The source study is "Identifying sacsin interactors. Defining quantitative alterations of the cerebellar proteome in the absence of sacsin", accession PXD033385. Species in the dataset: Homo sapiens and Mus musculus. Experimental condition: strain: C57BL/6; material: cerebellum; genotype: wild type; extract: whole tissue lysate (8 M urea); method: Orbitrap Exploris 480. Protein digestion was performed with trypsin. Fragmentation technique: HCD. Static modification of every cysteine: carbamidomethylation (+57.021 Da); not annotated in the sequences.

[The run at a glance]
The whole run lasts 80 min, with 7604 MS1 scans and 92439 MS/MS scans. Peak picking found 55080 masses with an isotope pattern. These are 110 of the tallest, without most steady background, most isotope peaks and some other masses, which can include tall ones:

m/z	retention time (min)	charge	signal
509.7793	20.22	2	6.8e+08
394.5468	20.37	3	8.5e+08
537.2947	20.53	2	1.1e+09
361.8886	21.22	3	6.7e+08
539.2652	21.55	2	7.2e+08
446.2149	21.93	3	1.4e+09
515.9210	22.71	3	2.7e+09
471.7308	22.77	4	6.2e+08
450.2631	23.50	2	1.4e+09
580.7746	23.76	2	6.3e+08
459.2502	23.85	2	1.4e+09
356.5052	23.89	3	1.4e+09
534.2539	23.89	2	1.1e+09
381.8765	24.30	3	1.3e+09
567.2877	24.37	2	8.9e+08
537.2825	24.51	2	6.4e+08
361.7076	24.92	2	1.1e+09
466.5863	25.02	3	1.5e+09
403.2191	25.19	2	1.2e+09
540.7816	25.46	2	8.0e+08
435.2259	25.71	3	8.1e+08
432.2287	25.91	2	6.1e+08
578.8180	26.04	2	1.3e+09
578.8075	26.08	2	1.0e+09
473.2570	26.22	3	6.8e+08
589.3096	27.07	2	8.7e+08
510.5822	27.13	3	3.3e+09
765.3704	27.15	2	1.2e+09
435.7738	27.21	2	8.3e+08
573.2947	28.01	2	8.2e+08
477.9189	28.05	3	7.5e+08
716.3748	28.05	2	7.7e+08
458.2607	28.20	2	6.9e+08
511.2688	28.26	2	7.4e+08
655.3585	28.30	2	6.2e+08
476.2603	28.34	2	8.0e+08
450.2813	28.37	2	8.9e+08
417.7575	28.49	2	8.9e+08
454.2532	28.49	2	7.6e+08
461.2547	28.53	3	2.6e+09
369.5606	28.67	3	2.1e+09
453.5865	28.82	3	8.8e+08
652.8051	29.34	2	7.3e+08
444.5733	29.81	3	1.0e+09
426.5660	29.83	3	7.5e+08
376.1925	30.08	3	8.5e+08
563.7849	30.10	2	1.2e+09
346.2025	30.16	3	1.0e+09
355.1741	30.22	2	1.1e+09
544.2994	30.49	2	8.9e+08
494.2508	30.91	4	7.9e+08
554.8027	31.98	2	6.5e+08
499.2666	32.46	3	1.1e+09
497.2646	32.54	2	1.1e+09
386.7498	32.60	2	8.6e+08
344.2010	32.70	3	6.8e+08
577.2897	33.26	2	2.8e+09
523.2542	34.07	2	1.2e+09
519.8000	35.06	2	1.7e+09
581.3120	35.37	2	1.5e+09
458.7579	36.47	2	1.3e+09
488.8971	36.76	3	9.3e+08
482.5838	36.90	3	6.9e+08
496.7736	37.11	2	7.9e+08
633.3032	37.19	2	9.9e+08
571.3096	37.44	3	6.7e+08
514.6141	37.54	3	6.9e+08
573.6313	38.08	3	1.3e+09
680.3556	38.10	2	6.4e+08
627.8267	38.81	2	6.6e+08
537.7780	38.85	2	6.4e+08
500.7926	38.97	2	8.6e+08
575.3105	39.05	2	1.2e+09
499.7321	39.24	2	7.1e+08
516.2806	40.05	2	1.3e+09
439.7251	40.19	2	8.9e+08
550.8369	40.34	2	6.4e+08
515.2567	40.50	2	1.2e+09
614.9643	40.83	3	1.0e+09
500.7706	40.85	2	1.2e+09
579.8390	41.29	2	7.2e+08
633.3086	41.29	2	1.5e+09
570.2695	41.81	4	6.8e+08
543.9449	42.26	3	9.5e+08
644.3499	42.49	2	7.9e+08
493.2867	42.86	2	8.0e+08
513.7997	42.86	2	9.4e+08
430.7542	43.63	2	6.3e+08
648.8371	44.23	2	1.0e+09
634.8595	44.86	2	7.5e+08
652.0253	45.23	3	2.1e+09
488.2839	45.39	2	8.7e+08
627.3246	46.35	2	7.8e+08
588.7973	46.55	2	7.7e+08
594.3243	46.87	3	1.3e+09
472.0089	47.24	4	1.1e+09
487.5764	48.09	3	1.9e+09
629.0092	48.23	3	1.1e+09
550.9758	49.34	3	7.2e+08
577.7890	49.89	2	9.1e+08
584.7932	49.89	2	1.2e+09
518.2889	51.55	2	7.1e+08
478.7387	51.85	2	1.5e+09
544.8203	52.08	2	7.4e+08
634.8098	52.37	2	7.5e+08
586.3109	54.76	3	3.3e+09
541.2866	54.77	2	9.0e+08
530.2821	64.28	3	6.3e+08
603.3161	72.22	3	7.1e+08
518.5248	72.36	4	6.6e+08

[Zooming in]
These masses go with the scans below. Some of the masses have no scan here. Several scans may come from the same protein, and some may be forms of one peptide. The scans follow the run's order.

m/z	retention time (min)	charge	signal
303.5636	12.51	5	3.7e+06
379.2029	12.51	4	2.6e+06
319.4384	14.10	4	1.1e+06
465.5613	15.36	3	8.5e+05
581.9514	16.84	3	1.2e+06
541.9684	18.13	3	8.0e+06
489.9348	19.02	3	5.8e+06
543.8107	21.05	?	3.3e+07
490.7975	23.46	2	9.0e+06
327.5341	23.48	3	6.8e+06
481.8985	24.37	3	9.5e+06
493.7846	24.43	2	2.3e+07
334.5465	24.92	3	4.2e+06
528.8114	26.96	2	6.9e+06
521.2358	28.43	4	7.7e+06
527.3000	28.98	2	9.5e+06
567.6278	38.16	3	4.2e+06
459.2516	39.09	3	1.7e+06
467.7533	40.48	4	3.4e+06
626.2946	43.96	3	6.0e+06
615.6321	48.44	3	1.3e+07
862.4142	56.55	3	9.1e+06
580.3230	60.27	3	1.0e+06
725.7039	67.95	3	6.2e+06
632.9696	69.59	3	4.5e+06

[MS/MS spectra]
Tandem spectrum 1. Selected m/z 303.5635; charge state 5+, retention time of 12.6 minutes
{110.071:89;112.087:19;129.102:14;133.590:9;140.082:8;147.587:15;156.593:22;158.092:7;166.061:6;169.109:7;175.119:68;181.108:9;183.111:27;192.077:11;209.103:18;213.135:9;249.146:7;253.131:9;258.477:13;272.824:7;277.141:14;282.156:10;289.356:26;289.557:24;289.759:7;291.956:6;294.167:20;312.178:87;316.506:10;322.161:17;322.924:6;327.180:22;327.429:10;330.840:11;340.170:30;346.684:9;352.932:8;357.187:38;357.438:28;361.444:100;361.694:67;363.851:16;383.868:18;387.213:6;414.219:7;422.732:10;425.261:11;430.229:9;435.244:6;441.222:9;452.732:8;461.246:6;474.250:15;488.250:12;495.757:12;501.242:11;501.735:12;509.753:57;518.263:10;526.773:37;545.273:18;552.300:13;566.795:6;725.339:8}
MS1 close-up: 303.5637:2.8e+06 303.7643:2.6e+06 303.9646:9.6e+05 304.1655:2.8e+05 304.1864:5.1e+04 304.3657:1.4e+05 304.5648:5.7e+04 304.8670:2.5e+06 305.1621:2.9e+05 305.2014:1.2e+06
Fragment annotation: 175.119: y1; 312.178: y2; 156.593: y2^2+; 425.261: y3; 213.135: y3^2+; 526.773: y8^2+; 383.868: y9^3+; 289.356: y11^5+; 209.103: b2; 422.732: b7^2+; 282.156: b7^3+; 488.250: b8^2+; 545.273: b9^2+; 363.851: b9^3+; 158.092: y1-NH3; 294.167: y2-H2O; 518.263: y8-NH3^2+; 414.219: b7-NH3^2+; 181.108: a2; 725.339: PPREMN internal; 110.071: H immonium; 112.087: R-NH3 immonium; 289.557: y11^5+ isotope; 289.759: y11^5+ 2nd isotope
First choice: AHRPPREMNIHR (99%)

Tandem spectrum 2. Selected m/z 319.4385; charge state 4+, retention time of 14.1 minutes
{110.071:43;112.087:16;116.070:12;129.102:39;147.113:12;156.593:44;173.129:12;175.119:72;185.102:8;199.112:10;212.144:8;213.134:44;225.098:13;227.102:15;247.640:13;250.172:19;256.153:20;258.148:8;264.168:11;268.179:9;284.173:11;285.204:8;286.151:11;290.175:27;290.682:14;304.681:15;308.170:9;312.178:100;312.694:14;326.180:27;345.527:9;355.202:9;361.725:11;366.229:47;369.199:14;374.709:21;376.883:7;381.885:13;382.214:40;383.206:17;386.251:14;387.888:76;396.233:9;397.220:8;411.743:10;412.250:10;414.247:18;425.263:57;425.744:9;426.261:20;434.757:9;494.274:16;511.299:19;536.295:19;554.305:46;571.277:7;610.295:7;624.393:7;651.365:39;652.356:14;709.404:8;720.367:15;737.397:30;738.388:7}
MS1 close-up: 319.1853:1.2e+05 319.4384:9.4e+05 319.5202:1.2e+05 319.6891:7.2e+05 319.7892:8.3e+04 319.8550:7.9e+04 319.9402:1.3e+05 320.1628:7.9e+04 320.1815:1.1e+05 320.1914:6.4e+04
Fragment annotation: 175.119: y1; 312.178: y2; 156.593: y2^2+; 425.263: y3; 213.134: y3^2+; 554.305: y4; 651.365: y5; 326.180: y5^2+; 374.709: y6^2+; 387.888: y9^3+; 264.168: b4^2+; 312.694: b5^2+; 425.744: b7^2+; 536.295: y4-H2O; 227.102: EP internal; 285.204: KR internal; 286.151: RE internal; 383.206: REP internal; 396.233: KRE-H2O internal; 414.247: KRE internal; 511.299: KREP internal; 110.071: H immonium; 112.087: R-NH3 immonium
First choice: IKREPPEIHR (99%)

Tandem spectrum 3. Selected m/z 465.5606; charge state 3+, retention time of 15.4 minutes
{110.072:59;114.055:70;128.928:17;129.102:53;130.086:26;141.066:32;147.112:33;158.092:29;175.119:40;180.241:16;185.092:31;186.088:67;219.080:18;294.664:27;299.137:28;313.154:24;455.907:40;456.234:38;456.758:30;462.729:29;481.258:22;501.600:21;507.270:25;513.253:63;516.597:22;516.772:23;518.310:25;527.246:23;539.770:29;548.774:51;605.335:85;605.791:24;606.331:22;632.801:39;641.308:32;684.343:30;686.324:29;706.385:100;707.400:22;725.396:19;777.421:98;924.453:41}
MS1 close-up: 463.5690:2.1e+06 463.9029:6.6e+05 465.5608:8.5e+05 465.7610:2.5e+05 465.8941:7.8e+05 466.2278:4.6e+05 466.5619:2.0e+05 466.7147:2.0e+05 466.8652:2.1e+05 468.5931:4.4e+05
Fragment annotation: 147.112: y1; 518.310: y5; 605.335: y6; 706.385: y7; 777.421: y8; 924.453: y9; 462.729: y9^2+; 513.253: y10^2+; 548.774: y11^2+; 605.791: y12^2+; 641.308: y13^2+; 114.055: b1; 185.092: b2; 299.137: b3; 129.102: y1-H2O; 130.086: y1-NH3; 481.258: y10-CH4SO^2+; 516.772: y11-CH4SO^2+; 539.770: y11-H2O^2+; 632.801: y13-NH3^2+; 158.092: AN-CO internal; 186.088: AN internal; 219.080: M(+15.99)A internal
First choice: (+42.01)-AANATM(+15.99)ATSGSARK (99%)

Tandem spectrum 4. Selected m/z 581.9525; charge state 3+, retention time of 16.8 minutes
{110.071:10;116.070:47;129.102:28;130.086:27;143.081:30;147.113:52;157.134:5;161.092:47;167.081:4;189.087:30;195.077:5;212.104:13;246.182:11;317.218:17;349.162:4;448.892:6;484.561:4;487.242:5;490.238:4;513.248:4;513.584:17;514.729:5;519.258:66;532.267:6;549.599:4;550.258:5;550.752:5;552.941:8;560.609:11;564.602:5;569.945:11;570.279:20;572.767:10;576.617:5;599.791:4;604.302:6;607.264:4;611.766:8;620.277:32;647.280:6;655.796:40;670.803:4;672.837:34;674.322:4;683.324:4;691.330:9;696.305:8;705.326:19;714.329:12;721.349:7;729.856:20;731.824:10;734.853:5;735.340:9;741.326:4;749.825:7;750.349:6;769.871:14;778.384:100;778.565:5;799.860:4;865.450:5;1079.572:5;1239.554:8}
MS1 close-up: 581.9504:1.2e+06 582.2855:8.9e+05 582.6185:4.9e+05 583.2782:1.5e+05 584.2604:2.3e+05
Fragment annotation: 147.113: y1; 246.182: y2; 317.218: y3; 865.450: y7; 604.302: y10^2+; 672.837: y11^2+; 729.856: y12^2+; 778.384: y13^2+; 519.258: y13^3+; 552.941: y14^3+; 189.087: b2; 129.102: y1-H2O; 130.086: y1-NH3; 721.349: y12-NH3^2+; 769.871: y13-NH3^2+; 741.326: b13-NH3^2+; 161.092: a2; 212.104: PN internal; 349.162: PNH internal; 110.071: H immonium
First choice: STPNHQVDRNYDAVK (99%)

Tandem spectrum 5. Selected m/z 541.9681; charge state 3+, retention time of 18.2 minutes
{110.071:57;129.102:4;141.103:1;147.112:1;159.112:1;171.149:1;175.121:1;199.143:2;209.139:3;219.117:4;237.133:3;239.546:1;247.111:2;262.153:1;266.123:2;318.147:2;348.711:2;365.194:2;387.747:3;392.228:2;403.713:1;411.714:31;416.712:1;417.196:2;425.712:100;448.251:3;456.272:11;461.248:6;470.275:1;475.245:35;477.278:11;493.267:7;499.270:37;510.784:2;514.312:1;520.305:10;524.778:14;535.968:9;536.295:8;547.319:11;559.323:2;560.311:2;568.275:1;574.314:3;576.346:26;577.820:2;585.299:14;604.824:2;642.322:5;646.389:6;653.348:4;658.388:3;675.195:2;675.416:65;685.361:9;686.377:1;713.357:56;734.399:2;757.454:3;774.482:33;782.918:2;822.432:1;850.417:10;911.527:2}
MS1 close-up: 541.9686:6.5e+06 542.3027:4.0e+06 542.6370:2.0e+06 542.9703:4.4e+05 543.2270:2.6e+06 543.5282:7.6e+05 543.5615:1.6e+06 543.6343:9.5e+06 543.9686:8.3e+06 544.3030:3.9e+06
Fragment annotation: 147.112: y1; 477.278: y4; 576.346: y5; 675.416: y6; 774.482: y7; 387.747: y7^2+; 456.272: y8^2+; 520.305: y10^2+; 577.820: y11^2+; 734.399: y14^2+; 470.275: b4; 585.299: b5; 642.322: b6; 713.357: b7; 850.417: b8; 425.712: b8^2+; 475.245: b9^2+; 524.778: b10^2+; 574.314: b11^2+; 129.102: y1-H2O; 559.323: y5-NH3; 658.388: y6-NH3; 757.454: y7-NH3; 568.275: b5-NH3; 416.712: b8-H2O^2+; 417.196: b8-NH3^2+; 685.361: a7; 535.968: parent-H2O^3+; 536.295: parent-NH3^3+; 171.149: VV-CO internal; 199.143: VV internal; 209.139: HV-CO internal; 237.133: HV internal; 266.123: GAH internal; 365.194: GAHV internal; 110.071: H immonium
First choice: RLAEDGAHVVVSSRK (99%)

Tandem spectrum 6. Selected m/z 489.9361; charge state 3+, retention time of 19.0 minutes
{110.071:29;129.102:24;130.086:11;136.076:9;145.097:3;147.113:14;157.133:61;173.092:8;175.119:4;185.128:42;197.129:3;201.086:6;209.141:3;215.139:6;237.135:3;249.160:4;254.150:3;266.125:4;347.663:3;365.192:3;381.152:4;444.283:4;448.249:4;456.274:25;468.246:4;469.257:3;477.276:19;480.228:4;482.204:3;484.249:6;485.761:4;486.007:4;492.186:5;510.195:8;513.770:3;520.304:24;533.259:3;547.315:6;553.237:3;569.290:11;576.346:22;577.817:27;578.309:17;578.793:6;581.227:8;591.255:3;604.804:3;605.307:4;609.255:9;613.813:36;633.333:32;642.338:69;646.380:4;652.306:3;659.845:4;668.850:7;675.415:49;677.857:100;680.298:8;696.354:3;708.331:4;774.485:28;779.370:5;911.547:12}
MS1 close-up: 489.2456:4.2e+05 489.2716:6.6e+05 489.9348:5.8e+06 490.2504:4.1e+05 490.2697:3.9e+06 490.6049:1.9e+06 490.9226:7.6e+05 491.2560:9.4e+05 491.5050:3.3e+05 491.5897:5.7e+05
Relative to scan 5, this peptide measures about 156.10 Da lighter. The peaks in common include that scan's y1, y4, y5, y6, y7, y8^2+, y10^2+ and y11^2+. Moved by the same mass, divided by the ion's charge: that scan's b8^2+ to 347.663 (b7^2+ here).
Fragment annotation: 147.113: y1; 477.276: y4; 576.346: y5; 675.415: y6; 774.485: y7; 911.547: y8; 456.274: y8^2+; 520.304: y10^2+; 577.817: y11^2+; 642.338: y12^2+; 677.857: y13^2+; 185.128: b2; 347.663: b7^2+; 129.102: y1-H2O; 130.086: y1-NH3; 633.333: y12-H2O^2+; 668.850: y13-H2O^2+; 157.133: a2; 173.092: AE-CO internal; 201.086: AE internal; 209.141: HV-CO internal; 237.135: HV internal; 266.125: GAH internal; 365.192: GAHV internal; 381.152: DGAH internal; 110.071: H immonium
First choice: LAEDGAHVVVSSRK (99%)

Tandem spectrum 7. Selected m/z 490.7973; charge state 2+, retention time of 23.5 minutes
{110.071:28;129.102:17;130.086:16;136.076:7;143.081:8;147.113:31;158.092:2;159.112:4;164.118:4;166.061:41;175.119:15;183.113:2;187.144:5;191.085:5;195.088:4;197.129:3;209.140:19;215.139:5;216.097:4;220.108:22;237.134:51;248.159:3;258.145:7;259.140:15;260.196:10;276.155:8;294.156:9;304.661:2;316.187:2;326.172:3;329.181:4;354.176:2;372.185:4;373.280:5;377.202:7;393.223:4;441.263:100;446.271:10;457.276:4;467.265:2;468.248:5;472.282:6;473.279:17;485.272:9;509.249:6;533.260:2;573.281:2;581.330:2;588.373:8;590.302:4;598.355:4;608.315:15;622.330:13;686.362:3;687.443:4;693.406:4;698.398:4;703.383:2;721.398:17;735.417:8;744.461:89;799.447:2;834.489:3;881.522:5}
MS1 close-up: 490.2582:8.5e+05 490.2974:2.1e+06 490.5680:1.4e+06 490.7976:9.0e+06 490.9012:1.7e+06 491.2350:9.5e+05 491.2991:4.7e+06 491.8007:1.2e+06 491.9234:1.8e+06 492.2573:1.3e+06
Fragment annotation: 147.113: y1; 260.196: y2; 373.280: y3; 588.373: y5; 687.443: y6; 744.461: y7; 881.522: y8; 441.263: y8^2+; 237.134: b2; 294.156: b3; 393.223: b4; 608.315: b6; 304.661: b6^2+; 721.398: b7; 834.489: b8; 129.102: y1-H2O; 130.086: y1-NH3; 590.302: b6-H2O; 703.383: b7-H2O; 209.140: a2; 693.406: a7; 195.088: HG internal; 216.097: SQ internal; 329.181: SQL internal; 372.185: GVSQ internal; 110.071: H immonium
First choice: VHGVSQLIK (99%)

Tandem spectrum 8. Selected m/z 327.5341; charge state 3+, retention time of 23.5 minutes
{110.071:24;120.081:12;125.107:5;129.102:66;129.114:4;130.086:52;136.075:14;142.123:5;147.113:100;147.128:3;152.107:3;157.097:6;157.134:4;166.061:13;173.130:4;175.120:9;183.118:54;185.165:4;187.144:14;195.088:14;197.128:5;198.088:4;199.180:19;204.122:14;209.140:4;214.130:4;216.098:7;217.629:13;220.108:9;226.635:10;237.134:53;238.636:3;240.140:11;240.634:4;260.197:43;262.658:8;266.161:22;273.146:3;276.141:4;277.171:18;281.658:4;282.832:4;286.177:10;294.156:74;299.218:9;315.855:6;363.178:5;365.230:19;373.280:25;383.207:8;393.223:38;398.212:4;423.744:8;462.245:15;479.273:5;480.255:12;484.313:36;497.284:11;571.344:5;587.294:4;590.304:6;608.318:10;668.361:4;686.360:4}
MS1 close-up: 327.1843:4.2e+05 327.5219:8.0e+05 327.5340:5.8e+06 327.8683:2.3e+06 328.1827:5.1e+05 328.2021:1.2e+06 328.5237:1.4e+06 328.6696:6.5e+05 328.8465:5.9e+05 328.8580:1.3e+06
The same neutral mass as scan 7, at another charge and at about the same time. Shared peaks include that scan's b2, b3, b4, b6, y1, y2 and y3.
Fragment annotation: 147.113: y1; 260.197: y2; 373.280: y3; 187.144: y3^2+; 237.134: b2; 294.156: b3; 393.223: b4; 480.255: b5; 240.634: b5^2+; 608.318: b6; 129.102: y1-H2O; 130.086: y1-NH3; 484.313: y4-NH3; 571.344: y5-NH3; 286.177: y5-NH3^2+; 462.245: b5-H2O; 590.304: b6-H2O; 209.140: a2; 266.161: a3; 365.230: a4; 157.097: GV internal; 195.088: HG internal; 198.088: SQ-H2O internal; 216.098: SQ internal; 110.071: H immonium
First choice: VHGVSQLIK (99%)

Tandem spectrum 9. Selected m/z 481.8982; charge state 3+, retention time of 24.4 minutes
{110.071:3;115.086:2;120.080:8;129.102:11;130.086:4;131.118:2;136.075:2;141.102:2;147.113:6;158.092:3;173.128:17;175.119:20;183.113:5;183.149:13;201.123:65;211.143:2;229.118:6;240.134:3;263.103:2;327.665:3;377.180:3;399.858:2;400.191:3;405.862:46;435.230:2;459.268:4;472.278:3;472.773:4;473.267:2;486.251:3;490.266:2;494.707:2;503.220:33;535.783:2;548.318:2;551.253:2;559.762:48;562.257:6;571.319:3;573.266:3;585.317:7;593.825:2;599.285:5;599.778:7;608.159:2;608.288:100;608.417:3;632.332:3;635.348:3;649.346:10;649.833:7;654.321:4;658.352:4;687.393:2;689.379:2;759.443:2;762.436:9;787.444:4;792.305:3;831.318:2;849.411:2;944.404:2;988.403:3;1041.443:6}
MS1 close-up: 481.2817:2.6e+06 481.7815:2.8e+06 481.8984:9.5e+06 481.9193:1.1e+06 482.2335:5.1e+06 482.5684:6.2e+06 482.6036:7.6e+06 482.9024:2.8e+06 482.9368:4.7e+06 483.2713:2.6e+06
Fragment annotation: 175.119: y1; 377.180: y3; 562.257: y5; 792.305: y7; 503.220: y9^2+; 559.762: y10^2+; 608.288: y11^2+; 405.862: y11^3+; 229.118: b2; 158.092: y1-NH3; 988.403: y9-NH3; 494.707: y9-NH3^2+; 551.253: y10-NH3^2+; 599.285: y11-H2O^2+; 599.778: y11-NH3^2+; 635.348: b6-NH3; 201.123: a2; 183.149: LP-CO internal; 211.143: LP internal; 654.321: PLGRDN(+0.98) internal
First choice: DLPLGRDN(+0.98)GQSDR (95%)

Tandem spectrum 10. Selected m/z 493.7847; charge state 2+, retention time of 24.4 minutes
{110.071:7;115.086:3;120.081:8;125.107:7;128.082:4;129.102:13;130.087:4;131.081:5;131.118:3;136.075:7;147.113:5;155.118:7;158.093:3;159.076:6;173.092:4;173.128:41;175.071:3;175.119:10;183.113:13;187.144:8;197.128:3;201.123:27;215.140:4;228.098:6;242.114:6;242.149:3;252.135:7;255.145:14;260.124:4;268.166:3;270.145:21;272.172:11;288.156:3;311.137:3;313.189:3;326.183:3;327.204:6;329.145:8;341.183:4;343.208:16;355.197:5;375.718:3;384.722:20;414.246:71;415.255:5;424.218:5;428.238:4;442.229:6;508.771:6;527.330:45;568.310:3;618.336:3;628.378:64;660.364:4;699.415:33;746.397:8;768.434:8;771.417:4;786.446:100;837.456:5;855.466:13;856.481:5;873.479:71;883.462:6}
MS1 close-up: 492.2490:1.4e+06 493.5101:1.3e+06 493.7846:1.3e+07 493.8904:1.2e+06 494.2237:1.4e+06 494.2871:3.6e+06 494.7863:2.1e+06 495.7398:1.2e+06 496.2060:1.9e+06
Fragment annotation: 175.119: y1; 272.172: y2; 343.208: y3; 414.246: y4; 527.330: y5; 628.378: y6; 699.415: y7; 786.446: y8; 873.479: y9; 201.123: b2; 288.156: b3; 158.093: y1-NH3; 255.145: y2-NH3; 326.183: y3-NH3; 768.434: y8-H2O; 384.722: y8-H2O^2+; 855.466: y9-H2O; 428.238: y9-H2O^2+; 183.113: b2-H2O; 270.145: b3-H2O; 341.183: b4-H2O; 442.229: b5-H2O; 173.128: a2; 131.081: SA-CO internal; 159.076: SA internal; 173.092: AT internal; 175.071: SS internal; 187.144: TI-CO internal; 197.128: TI-H2O internal; 215.140: TI internal; 242.114: SAT-H2O internal; 260.124: SAT internal
First choice: LSSATIAAPR (99%)

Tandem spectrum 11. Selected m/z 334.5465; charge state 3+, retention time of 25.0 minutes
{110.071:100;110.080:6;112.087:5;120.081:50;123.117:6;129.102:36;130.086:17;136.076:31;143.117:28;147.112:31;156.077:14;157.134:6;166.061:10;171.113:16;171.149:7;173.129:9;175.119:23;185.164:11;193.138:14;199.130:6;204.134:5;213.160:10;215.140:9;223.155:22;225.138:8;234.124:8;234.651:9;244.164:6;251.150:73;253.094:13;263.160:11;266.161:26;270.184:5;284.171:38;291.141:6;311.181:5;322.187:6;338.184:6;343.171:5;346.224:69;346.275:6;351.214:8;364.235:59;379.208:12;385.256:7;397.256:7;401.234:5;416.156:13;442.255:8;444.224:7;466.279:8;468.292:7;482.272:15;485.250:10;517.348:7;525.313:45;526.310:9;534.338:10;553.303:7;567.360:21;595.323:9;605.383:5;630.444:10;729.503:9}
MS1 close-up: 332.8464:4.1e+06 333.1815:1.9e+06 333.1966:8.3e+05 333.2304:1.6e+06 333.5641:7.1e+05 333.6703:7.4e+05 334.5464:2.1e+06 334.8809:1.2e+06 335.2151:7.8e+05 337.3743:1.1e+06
Fragment annotation: 147.112: y1; 284.171: y2; 397.256: y3; 199.130: y3^2+; 468.292: y4; 234.651: y4^2+; 525.313: y5; 263.160: y5^2+; 251.150: b2; 364.235: b3; 534.338: b5; 129.102: y1-H2O; 130.086: y1-NH3; 266.161: y2-H2O; 346.224: b3-H2O; 223.155: a2; 143.117: LG-CO internal; 171.113: LG internal; 322.187: AIH internal; 379.208: GAIH internal; 110.071: H immonium
First choice: HLLLGAIHK (99%)

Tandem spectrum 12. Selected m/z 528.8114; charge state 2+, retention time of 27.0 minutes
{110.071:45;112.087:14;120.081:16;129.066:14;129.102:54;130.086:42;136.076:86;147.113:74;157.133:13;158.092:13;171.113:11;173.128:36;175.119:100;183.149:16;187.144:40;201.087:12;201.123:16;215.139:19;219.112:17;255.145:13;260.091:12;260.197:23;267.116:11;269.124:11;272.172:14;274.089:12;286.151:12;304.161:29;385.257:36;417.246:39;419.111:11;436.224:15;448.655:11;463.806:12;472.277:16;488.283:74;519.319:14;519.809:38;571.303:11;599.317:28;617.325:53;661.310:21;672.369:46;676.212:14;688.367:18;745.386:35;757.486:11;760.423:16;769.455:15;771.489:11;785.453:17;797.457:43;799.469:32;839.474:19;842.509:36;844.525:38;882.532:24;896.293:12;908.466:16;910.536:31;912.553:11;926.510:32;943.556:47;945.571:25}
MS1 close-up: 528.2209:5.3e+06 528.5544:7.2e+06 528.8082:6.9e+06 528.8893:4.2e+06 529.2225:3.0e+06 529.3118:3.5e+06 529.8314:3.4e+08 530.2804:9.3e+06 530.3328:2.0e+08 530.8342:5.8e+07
Fragment annotation: 175.119: y1; 272.172: y2; 385.257: y3; 472.277: y8^2+; 201.123: b2; 672.369: b6; 785.453: b7; 158.092: y1-NH3; 255.145: y2-NH3; 839.474: y7-NH3; 926.510: y8-NH3; 173.128: a2; 519.809: parent-H2O^2+; 112.087: R-NH3 immonium
First choice: LSSLRDIPR (99%)

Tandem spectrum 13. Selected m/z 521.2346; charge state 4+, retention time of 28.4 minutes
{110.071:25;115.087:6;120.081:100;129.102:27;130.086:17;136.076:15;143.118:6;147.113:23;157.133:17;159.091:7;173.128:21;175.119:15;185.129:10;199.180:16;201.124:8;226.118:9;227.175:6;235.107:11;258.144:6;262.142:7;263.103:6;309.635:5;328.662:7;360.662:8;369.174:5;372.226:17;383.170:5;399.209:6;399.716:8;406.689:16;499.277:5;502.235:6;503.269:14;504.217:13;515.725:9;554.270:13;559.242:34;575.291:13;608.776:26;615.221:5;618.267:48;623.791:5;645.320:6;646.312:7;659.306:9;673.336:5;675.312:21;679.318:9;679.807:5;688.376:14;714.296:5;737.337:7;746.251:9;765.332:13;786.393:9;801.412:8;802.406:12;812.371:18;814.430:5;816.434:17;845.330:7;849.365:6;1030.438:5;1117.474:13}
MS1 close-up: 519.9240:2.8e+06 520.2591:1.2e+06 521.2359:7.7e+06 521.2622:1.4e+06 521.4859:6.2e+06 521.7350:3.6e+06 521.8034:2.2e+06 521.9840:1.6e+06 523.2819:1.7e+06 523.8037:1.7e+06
Fragment annotation: 147.113: y1; 372.226: y3; 503.269: y4; 675.312: y6; 812.371: y7; 406.689: y7^2+; 1030.438: y9; 515.725: y9^2+; 1117.474: y10; 559.242: y10^2+; 608.776: y11^2+; 618.267: b5; 309.635: b5^2+; 765.332: b6; 383.170: b6^2+; 129.102: y1-H2O; 130.086: y1-NH3; 258.144: y2-NH3; 554.270: b5-CH4SO; 737.337: a6; 173.128: TV-CO internal; 201.124: TV internal; 226.118: PQ internal; 110.071: H immonium; 120.081: F immonium
First choice: M(+15.99)REANFTVSSMHGDMPQK (99%)

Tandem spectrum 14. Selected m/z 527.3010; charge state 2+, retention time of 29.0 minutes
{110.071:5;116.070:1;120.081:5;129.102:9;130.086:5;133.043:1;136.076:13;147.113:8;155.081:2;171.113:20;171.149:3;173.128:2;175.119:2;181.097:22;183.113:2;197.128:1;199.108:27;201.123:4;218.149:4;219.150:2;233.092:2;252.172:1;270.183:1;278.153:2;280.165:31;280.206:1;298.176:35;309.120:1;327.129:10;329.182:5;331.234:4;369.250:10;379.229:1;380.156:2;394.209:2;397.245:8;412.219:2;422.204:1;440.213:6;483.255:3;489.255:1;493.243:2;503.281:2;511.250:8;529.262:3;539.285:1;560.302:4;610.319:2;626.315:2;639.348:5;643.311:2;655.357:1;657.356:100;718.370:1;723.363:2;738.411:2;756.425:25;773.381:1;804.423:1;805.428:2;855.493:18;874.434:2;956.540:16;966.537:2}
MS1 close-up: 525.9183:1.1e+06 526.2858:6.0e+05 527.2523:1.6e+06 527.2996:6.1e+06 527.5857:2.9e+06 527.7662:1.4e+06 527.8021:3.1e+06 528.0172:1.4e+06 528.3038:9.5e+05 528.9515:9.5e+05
Fragment annotation: 147.113: y1; 218.149: y2; 331.234: y3; 503.281: y5; 560.302: y6; 657.356: y7; 329.182: y7^2+; 756.425: y8; 855.493: y9; 956.540: y10; 199.108: b2; 298.176: b3; 397.245: b4; 723.363: b8; 129.102: y1-H2O; 130.086: y1-NH3; 201.123: y2-NH3; 639.348: y7-H2O; 738.411: y8-H2O; 181.097: b2-H2O; 280.165: b3-H2O; 171.113: a2; 270.183: a3; 369.250: a4; 155.081: PG internal; 197.128: VP internal; 327.129: PGGD internal; 440.213: PGGDL internal; 511.250: PGGDLA internal
First choice: PTVVPGGDLAK (99%)

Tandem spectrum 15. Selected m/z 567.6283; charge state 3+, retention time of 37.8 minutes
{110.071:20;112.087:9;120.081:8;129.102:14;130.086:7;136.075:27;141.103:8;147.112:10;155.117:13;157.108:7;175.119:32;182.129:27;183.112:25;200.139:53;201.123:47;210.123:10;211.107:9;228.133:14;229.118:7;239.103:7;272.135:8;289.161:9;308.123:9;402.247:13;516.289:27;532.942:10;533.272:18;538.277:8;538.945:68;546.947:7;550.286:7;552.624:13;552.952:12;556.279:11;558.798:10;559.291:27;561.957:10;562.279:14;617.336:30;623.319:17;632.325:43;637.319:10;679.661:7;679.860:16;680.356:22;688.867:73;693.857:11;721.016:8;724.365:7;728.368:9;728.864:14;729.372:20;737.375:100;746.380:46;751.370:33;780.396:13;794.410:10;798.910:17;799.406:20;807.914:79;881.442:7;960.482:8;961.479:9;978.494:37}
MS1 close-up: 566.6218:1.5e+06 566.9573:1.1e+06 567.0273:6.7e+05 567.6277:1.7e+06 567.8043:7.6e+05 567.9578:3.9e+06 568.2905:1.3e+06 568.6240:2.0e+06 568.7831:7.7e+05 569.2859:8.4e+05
Fragment annotation: 175.119: y1; 289.161: y2; 402.247: y3; 516.289: y4; 617.336: y5; 780.396: y6; 881.442: y7; 978.494: y8; 632.325: y10^2+; 688.867: y11^2+; 737.375: y12^2+; 228.133: b2; 157.108: y1-H2O; 272.135: y2-NH3; 960.482: y8-H2O; 961.479: y8-NH3; 558.798: y9-H2O^2+; 559.291: y9-NH3^2+; 623.319: y10-H2O^2+; 679.860: y11-H2O^2+; 680.356: y11-NH3^2+; 728.368: y12-H2O^2+; 728.864: y12-NH3^2+; 210.123: b2-H2O; 211.107: b2-NH3; 308.123: b3-NH3; 200.139: a2; 561.957: parent-NH3^3+; 112.087: R-NH3 immonium; 136.075: Y immonium; 729.372: y12-NH3^2+ isotope
First choice: NLD(-18.01)IERPTYTNLNR (75%); NLDIERPT(-18.01)YTNLNR (10%)
The site of the modification is ambiguous.

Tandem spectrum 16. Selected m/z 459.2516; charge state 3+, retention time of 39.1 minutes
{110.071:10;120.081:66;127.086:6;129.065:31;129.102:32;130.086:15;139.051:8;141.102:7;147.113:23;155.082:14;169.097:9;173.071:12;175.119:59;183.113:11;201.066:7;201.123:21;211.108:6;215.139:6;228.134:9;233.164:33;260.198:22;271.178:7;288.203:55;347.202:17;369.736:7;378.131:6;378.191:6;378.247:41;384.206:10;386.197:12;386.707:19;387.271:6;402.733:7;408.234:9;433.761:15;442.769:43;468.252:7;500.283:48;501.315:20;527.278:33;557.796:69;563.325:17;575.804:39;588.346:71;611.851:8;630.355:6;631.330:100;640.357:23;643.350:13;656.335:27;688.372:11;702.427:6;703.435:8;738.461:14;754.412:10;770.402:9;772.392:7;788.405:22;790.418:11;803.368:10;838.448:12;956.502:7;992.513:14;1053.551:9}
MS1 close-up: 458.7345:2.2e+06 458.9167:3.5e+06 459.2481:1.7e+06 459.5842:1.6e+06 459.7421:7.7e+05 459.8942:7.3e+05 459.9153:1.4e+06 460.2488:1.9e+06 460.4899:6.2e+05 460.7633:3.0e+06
Fragment annotation: none
First choice: unknown

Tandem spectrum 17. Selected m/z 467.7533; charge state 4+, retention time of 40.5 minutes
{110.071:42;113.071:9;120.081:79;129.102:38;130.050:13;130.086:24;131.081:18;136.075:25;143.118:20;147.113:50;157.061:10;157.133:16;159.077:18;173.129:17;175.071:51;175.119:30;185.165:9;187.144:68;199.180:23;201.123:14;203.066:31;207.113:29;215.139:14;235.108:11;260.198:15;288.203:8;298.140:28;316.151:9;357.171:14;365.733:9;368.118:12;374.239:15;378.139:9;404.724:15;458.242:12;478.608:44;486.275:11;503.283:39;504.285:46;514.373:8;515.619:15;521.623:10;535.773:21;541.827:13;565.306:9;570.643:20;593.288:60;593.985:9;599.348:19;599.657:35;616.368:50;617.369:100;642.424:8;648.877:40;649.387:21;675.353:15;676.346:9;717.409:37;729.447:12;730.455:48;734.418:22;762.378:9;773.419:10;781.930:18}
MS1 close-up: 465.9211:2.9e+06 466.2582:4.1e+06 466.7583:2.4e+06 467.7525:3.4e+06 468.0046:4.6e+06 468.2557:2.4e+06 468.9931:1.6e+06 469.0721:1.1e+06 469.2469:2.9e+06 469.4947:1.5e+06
Fragment annotation: 175.119: y1; 288.203: y2; 514.373: y4; 642.424: y5; 541.827: y8^2+; 599.348: y9^2+; 648.877: y10^2+; 717.409: y11^2+; 478.608: y11^3+; 781.930: y12^2+; 521.623: y12^3+; 570.643: y13^3+; 599.657: y14^3+; 159.077: b2; 565.306: b14^3+; 773.419: y12-NH3^2+; 131.081: a2; 110.071: H immonium; 120.081: F immonium
First choice: ASFEHVDRFHQLILR (99%)
Probable second peptide in the scan: DSLIENLK (2+, m/z 466.26): 147.113: y1; 203.066: b2; 260.198: y2; 316.151: b3; 374.239: y3; 503.283: y4; 616.368: y5; 729.447: y6

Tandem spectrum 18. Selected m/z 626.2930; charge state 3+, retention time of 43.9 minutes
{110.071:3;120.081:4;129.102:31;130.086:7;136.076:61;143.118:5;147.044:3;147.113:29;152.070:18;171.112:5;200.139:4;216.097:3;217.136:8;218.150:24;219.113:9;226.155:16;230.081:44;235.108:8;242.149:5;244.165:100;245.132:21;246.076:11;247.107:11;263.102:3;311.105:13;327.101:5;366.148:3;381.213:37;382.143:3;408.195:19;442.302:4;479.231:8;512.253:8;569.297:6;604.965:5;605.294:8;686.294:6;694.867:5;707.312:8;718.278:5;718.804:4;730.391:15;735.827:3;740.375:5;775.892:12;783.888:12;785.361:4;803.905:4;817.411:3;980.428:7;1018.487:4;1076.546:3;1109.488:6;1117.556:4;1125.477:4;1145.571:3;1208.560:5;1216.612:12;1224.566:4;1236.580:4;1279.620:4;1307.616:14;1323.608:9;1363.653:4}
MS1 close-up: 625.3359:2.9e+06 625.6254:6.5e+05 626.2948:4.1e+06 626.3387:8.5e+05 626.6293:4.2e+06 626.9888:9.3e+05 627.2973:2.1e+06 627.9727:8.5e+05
Fragment annotation: 147.113: y1; 244.165: y2; 442.302: y4; 740.375: y12^2+; 775.892: y13^2+; 327.101: b2; 129.102: y1-H2O; 130.086: y1-NH3; 226.155: y2-H2O; 136.076: Y immonium
First choice: YM(+31.99)ACCLLYRGDVVPK (40%)

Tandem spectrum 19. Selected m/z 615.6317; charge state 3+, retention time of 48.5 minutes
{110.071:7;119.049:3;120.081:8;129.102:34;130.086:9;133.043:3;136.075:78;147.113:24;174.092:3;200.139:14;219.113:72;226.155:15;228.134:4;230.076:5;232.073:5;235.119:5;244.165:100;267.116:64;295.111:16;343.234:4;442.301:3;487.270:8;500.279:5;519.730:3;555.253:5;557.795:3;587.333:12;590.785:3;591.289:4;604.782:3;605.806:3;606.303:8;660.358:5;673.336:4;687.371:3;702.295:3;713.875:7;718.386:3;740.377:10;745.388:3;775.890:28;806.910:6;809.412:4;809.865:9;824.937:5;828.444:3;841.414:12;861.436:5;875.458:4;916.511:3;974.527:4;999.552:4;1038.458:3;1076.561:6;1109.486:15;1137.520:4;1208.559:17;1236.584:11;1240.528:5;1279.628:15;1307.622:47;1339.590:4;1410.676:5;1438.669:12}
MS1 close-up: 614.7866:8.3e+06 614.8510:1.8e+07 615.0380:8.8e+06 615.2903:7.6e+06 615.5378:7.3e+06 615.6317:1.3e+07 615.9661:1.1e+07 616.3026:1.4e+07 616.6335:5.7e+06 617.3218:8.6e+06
Fragment annotation: 147.113: y1; 244.165: y2; 343.234: y3; 442.301: y4; 660.358: y11^2+; 740.377: y12^2+; 775.890: y13^2+; 841.414: y14^2+; 295.111: b2; 702.295: b11^2+; 129.102: y1-H2O; 130.086: y1-NH3; 226.155: y2-H2O; 267.116: a2; 232.073: AC internal; 133.043: C(cam) immonium; 136.075: Y immonium
First choice: YMACCLLYRGDVVPK (99%)

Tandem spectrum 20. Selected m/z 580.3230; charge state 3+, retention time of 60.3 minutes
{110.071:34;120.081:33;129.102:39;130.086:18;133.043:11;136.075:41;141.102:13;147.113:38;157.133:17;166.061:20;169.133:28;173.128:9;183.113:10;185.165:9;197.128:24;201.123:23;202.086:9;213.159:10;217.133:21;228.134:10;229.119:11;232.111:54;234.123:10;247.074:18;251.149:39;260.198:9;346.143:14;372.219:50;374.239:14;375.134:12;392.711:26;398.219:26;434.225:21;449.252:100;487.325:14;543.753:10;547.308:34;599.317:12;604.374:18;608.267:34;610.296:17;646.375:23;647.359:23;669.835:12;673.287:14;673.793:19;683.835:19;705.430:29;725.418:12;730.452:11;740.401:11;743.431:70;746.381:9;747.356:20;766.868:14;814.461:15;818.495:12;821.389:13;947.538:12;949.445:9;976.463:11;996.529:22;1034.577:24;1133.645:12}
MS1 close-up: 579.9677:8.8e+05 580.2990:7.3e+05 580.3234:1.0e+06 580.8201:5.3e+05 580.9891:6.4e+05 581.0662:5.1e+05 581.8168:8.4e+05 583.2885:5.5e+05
Fragment annotation: 147.113: y1; 434.225: y4; 547.308: y5; 646.375: y6; 743.431: y7; 372.219: y7^2+; 814.461: y8; 251.149: b2; 398.219: b3; 996.529: b9; 129.102: y1-H2O; 130.086: y1-NH3; 725.418: y7-H2O; 599.317: PLAT(-18.01)YA internal; 110.071: H immonium; 120.081: F immonium; 136.075: Y immonium
First choice: IHFPLAT(-18.01)YAPVISAEK (80%)

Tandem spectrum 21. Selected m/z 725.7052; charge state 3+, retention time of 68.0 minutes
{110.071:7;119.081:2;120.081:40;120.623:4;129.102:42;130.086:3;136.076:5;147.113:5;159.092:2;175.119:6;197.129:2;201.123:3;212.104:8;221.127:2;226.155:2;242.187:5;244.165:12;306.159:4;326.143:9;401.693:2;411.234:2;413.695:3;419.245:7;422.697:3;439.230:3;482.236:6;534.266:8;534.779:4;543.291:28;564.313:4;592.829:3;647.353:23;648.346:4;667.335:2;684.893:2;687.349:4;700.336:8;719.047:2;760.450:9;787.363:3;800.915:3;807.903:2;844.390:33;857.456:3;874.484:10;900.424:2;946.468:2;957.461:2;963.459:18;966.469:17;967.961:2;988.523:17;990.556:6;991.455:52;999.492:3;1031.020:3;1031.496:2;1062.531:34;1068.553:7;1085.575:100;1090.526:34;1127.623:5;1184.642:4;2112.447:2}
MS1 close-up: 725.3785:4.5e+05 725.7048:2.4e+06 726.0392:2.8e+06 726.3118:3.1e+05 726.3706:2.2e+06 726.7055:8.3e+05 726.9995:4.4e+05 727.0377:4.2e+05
Fragment annotation: 175.119: y1; 306.159: y2; 419.245: y3; 534.266: y4; 647.353: y5; 874.484: y7; 988.523: y8; 1085.575: y9; 543.291: y9^2+; 1184.642: y10; 592.829: y10^2+; 700.336: b7; 787.363: b8; 844.390: b9; 422.697: b9^2+; 991.455: b10; 1090.526: b11; 857.456: y7-NH3; 1068.553: y9-NH3; 534.779: y9-NH3^2+; 120.081: b2-NH3^2+; 413.695: b9-H2O^2+; 963.459: a10; 1062.531: a11; 197.129: VP internal; 212.104: PN internal; 326.143: PNN internal; 439.230: PNNI internal; 667.335: PNNILD internal
First choice: VRNASGDSGFVPNNILDIMR (99%)

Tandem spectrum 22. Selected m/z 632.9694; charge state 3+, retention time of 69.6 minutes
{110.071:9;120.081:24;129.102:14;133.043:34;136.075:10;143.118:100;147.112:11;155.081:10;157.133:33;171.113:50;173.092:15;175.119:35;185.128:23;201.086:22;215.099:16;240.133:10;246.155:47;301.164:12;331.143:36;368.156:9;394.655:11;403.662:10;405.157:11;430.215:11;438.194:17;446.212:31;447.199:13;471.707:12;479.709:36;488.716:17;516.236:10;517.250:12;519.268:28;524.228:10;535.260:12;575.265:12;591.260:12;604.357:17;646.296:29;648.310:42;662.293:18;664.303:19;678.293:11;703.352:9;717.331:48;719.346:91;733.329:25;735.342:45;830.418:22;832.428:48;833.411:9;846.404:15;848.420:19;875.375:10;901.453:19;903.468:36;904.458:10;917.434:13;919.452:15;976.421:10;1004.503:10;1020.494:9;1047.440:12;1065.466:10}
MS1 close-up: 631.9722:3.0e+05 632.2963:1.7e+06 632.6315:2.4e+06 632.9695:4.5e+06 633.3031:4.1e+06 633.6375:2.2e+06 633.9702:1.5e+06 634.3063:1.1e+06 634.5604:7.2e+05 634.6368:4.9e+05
Fragment annotation: 175.119: y1; 246.155: y2; 519.268: y4; 648.310: y5; 719.346: y6; 832.428: y7; 903.468: y8; 171.113: b2; 331.143: b3; 591.260: b5; 678.293: b6; 1065.466: b10; 875.375: b8-H2O; 976.421: b9-H2O; 143.118: a2; 155.081: TA-H2O internal; 157.133: AI-CO internal; 173.092: TA internal; 185.128: AI internal; 201.086: AE internal; 133.043: C(cam) immonium
First choice: AVCM(+15.99)LSNTTAIAEAW(+15.99)AR (75%)

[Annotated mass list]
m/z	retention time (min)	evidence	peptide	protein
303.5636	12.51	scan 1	AHRPPREMNIHR	Shisa6
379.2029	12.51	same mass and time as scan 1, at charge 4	AHRPPREMNIHR	Shisa6
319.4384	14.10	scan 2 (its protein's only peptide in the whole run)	IKREPPEIHR	Frmd5 (rests on one peptide)
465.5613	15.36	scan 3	(+42.01)-AANATM(+15.99)ATSGSARK	Eif4a3
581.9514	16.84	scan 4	STPNHQVDRNYDAVK	Eps8
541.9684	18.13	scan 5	RLAEDGAHVVVSSRK	Dhrs4
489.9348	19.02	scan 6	LAEDGAHVVVSSRK	Dhrs4
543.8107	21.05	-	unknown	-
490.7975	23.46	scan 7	VHGVSQLIK	Lcmt1
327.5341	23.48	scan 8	VHGVSQLIK	Lcmt1
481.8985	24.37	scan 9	DLPLGRDN(+0.98)GQSDR	Crmp1
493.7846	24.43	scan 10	LSSATIAAPR	Ncan
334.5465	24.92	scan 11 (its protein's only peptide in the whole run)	HLLLGAIHK	Ttc39c (rests on one peptide)
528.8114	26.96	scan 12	LSSLRDIPR	Ncan
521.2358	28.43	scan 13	M(+15.99)REANFTVSSMHGDMPQK	Eif4a3
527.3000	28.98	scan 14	PTVVPGGDLAK	Tuba1a (or a close relative)
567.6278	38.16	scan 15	NLD(-18.01)IERPTYTNLNR (site uncertain)	Tuba1a (or a close relative)
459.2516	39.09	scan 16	unknown	-
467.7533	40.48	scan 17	ASFEHVDRFHQLILR	Mras
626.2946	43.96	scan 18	YM(+31.99)ACCLLYRGDVVPK (only a guess)	Tuba1a (or a close relative), if the peptide is right
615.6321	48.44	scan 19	YMACCLLYRGDVVPK	Tuba1a (or a close relative)
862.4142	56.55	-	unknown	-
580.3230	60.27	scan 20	IHFPLAT(-18.01)YAPVISAEK (uncertain)	Tuba1a (or a close relative), if the peptide is right
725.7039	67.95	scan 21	VRNASGDSGFVPNNILDIMR	Eps8
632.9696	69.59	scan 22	AVCM(+15.99)LSNTTAIAEAW(+15.99)AR (uncertain)	Tuba1a (or a close relative), if the peptide is right

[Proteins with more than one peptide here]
- Scans 3 and 13: 2 peptides of Eukaryotic initiation factor 4A-III (Eif4a3, Q91VC3). These scans cover residues 2-15 and 297-314 of its 411 residues.
- Scans 4 and 21: 2 peptides of Epidermal growth factor receptor kinase substrate 8 (Eps8, Q08509). These scans cover residues 514-528 and 569-588 of its 821 residues.
- Scans 5 and 6: 2 peptides of Dehydrogenase/reductase SDR family member 4 (Dhrs4, Q99LB2). These scans cover residues 52-66 of its 279 residues.
- Scans 10 and 12: 2 peptides of Neurocan core protein (Ncan, P55066). These scans cover residues 66-74 and 183-192 of its 1268 residues.
- Scans 14, 15 and 19: 3 peptides of Tubulin alpha-1A chain (Tuba1a, P68369). These scans cover residues 216-229, 312-326 and 360-370 of its 451 residues. Each could also come from a close relative. Scans 18, 20 and 22 may belong here too.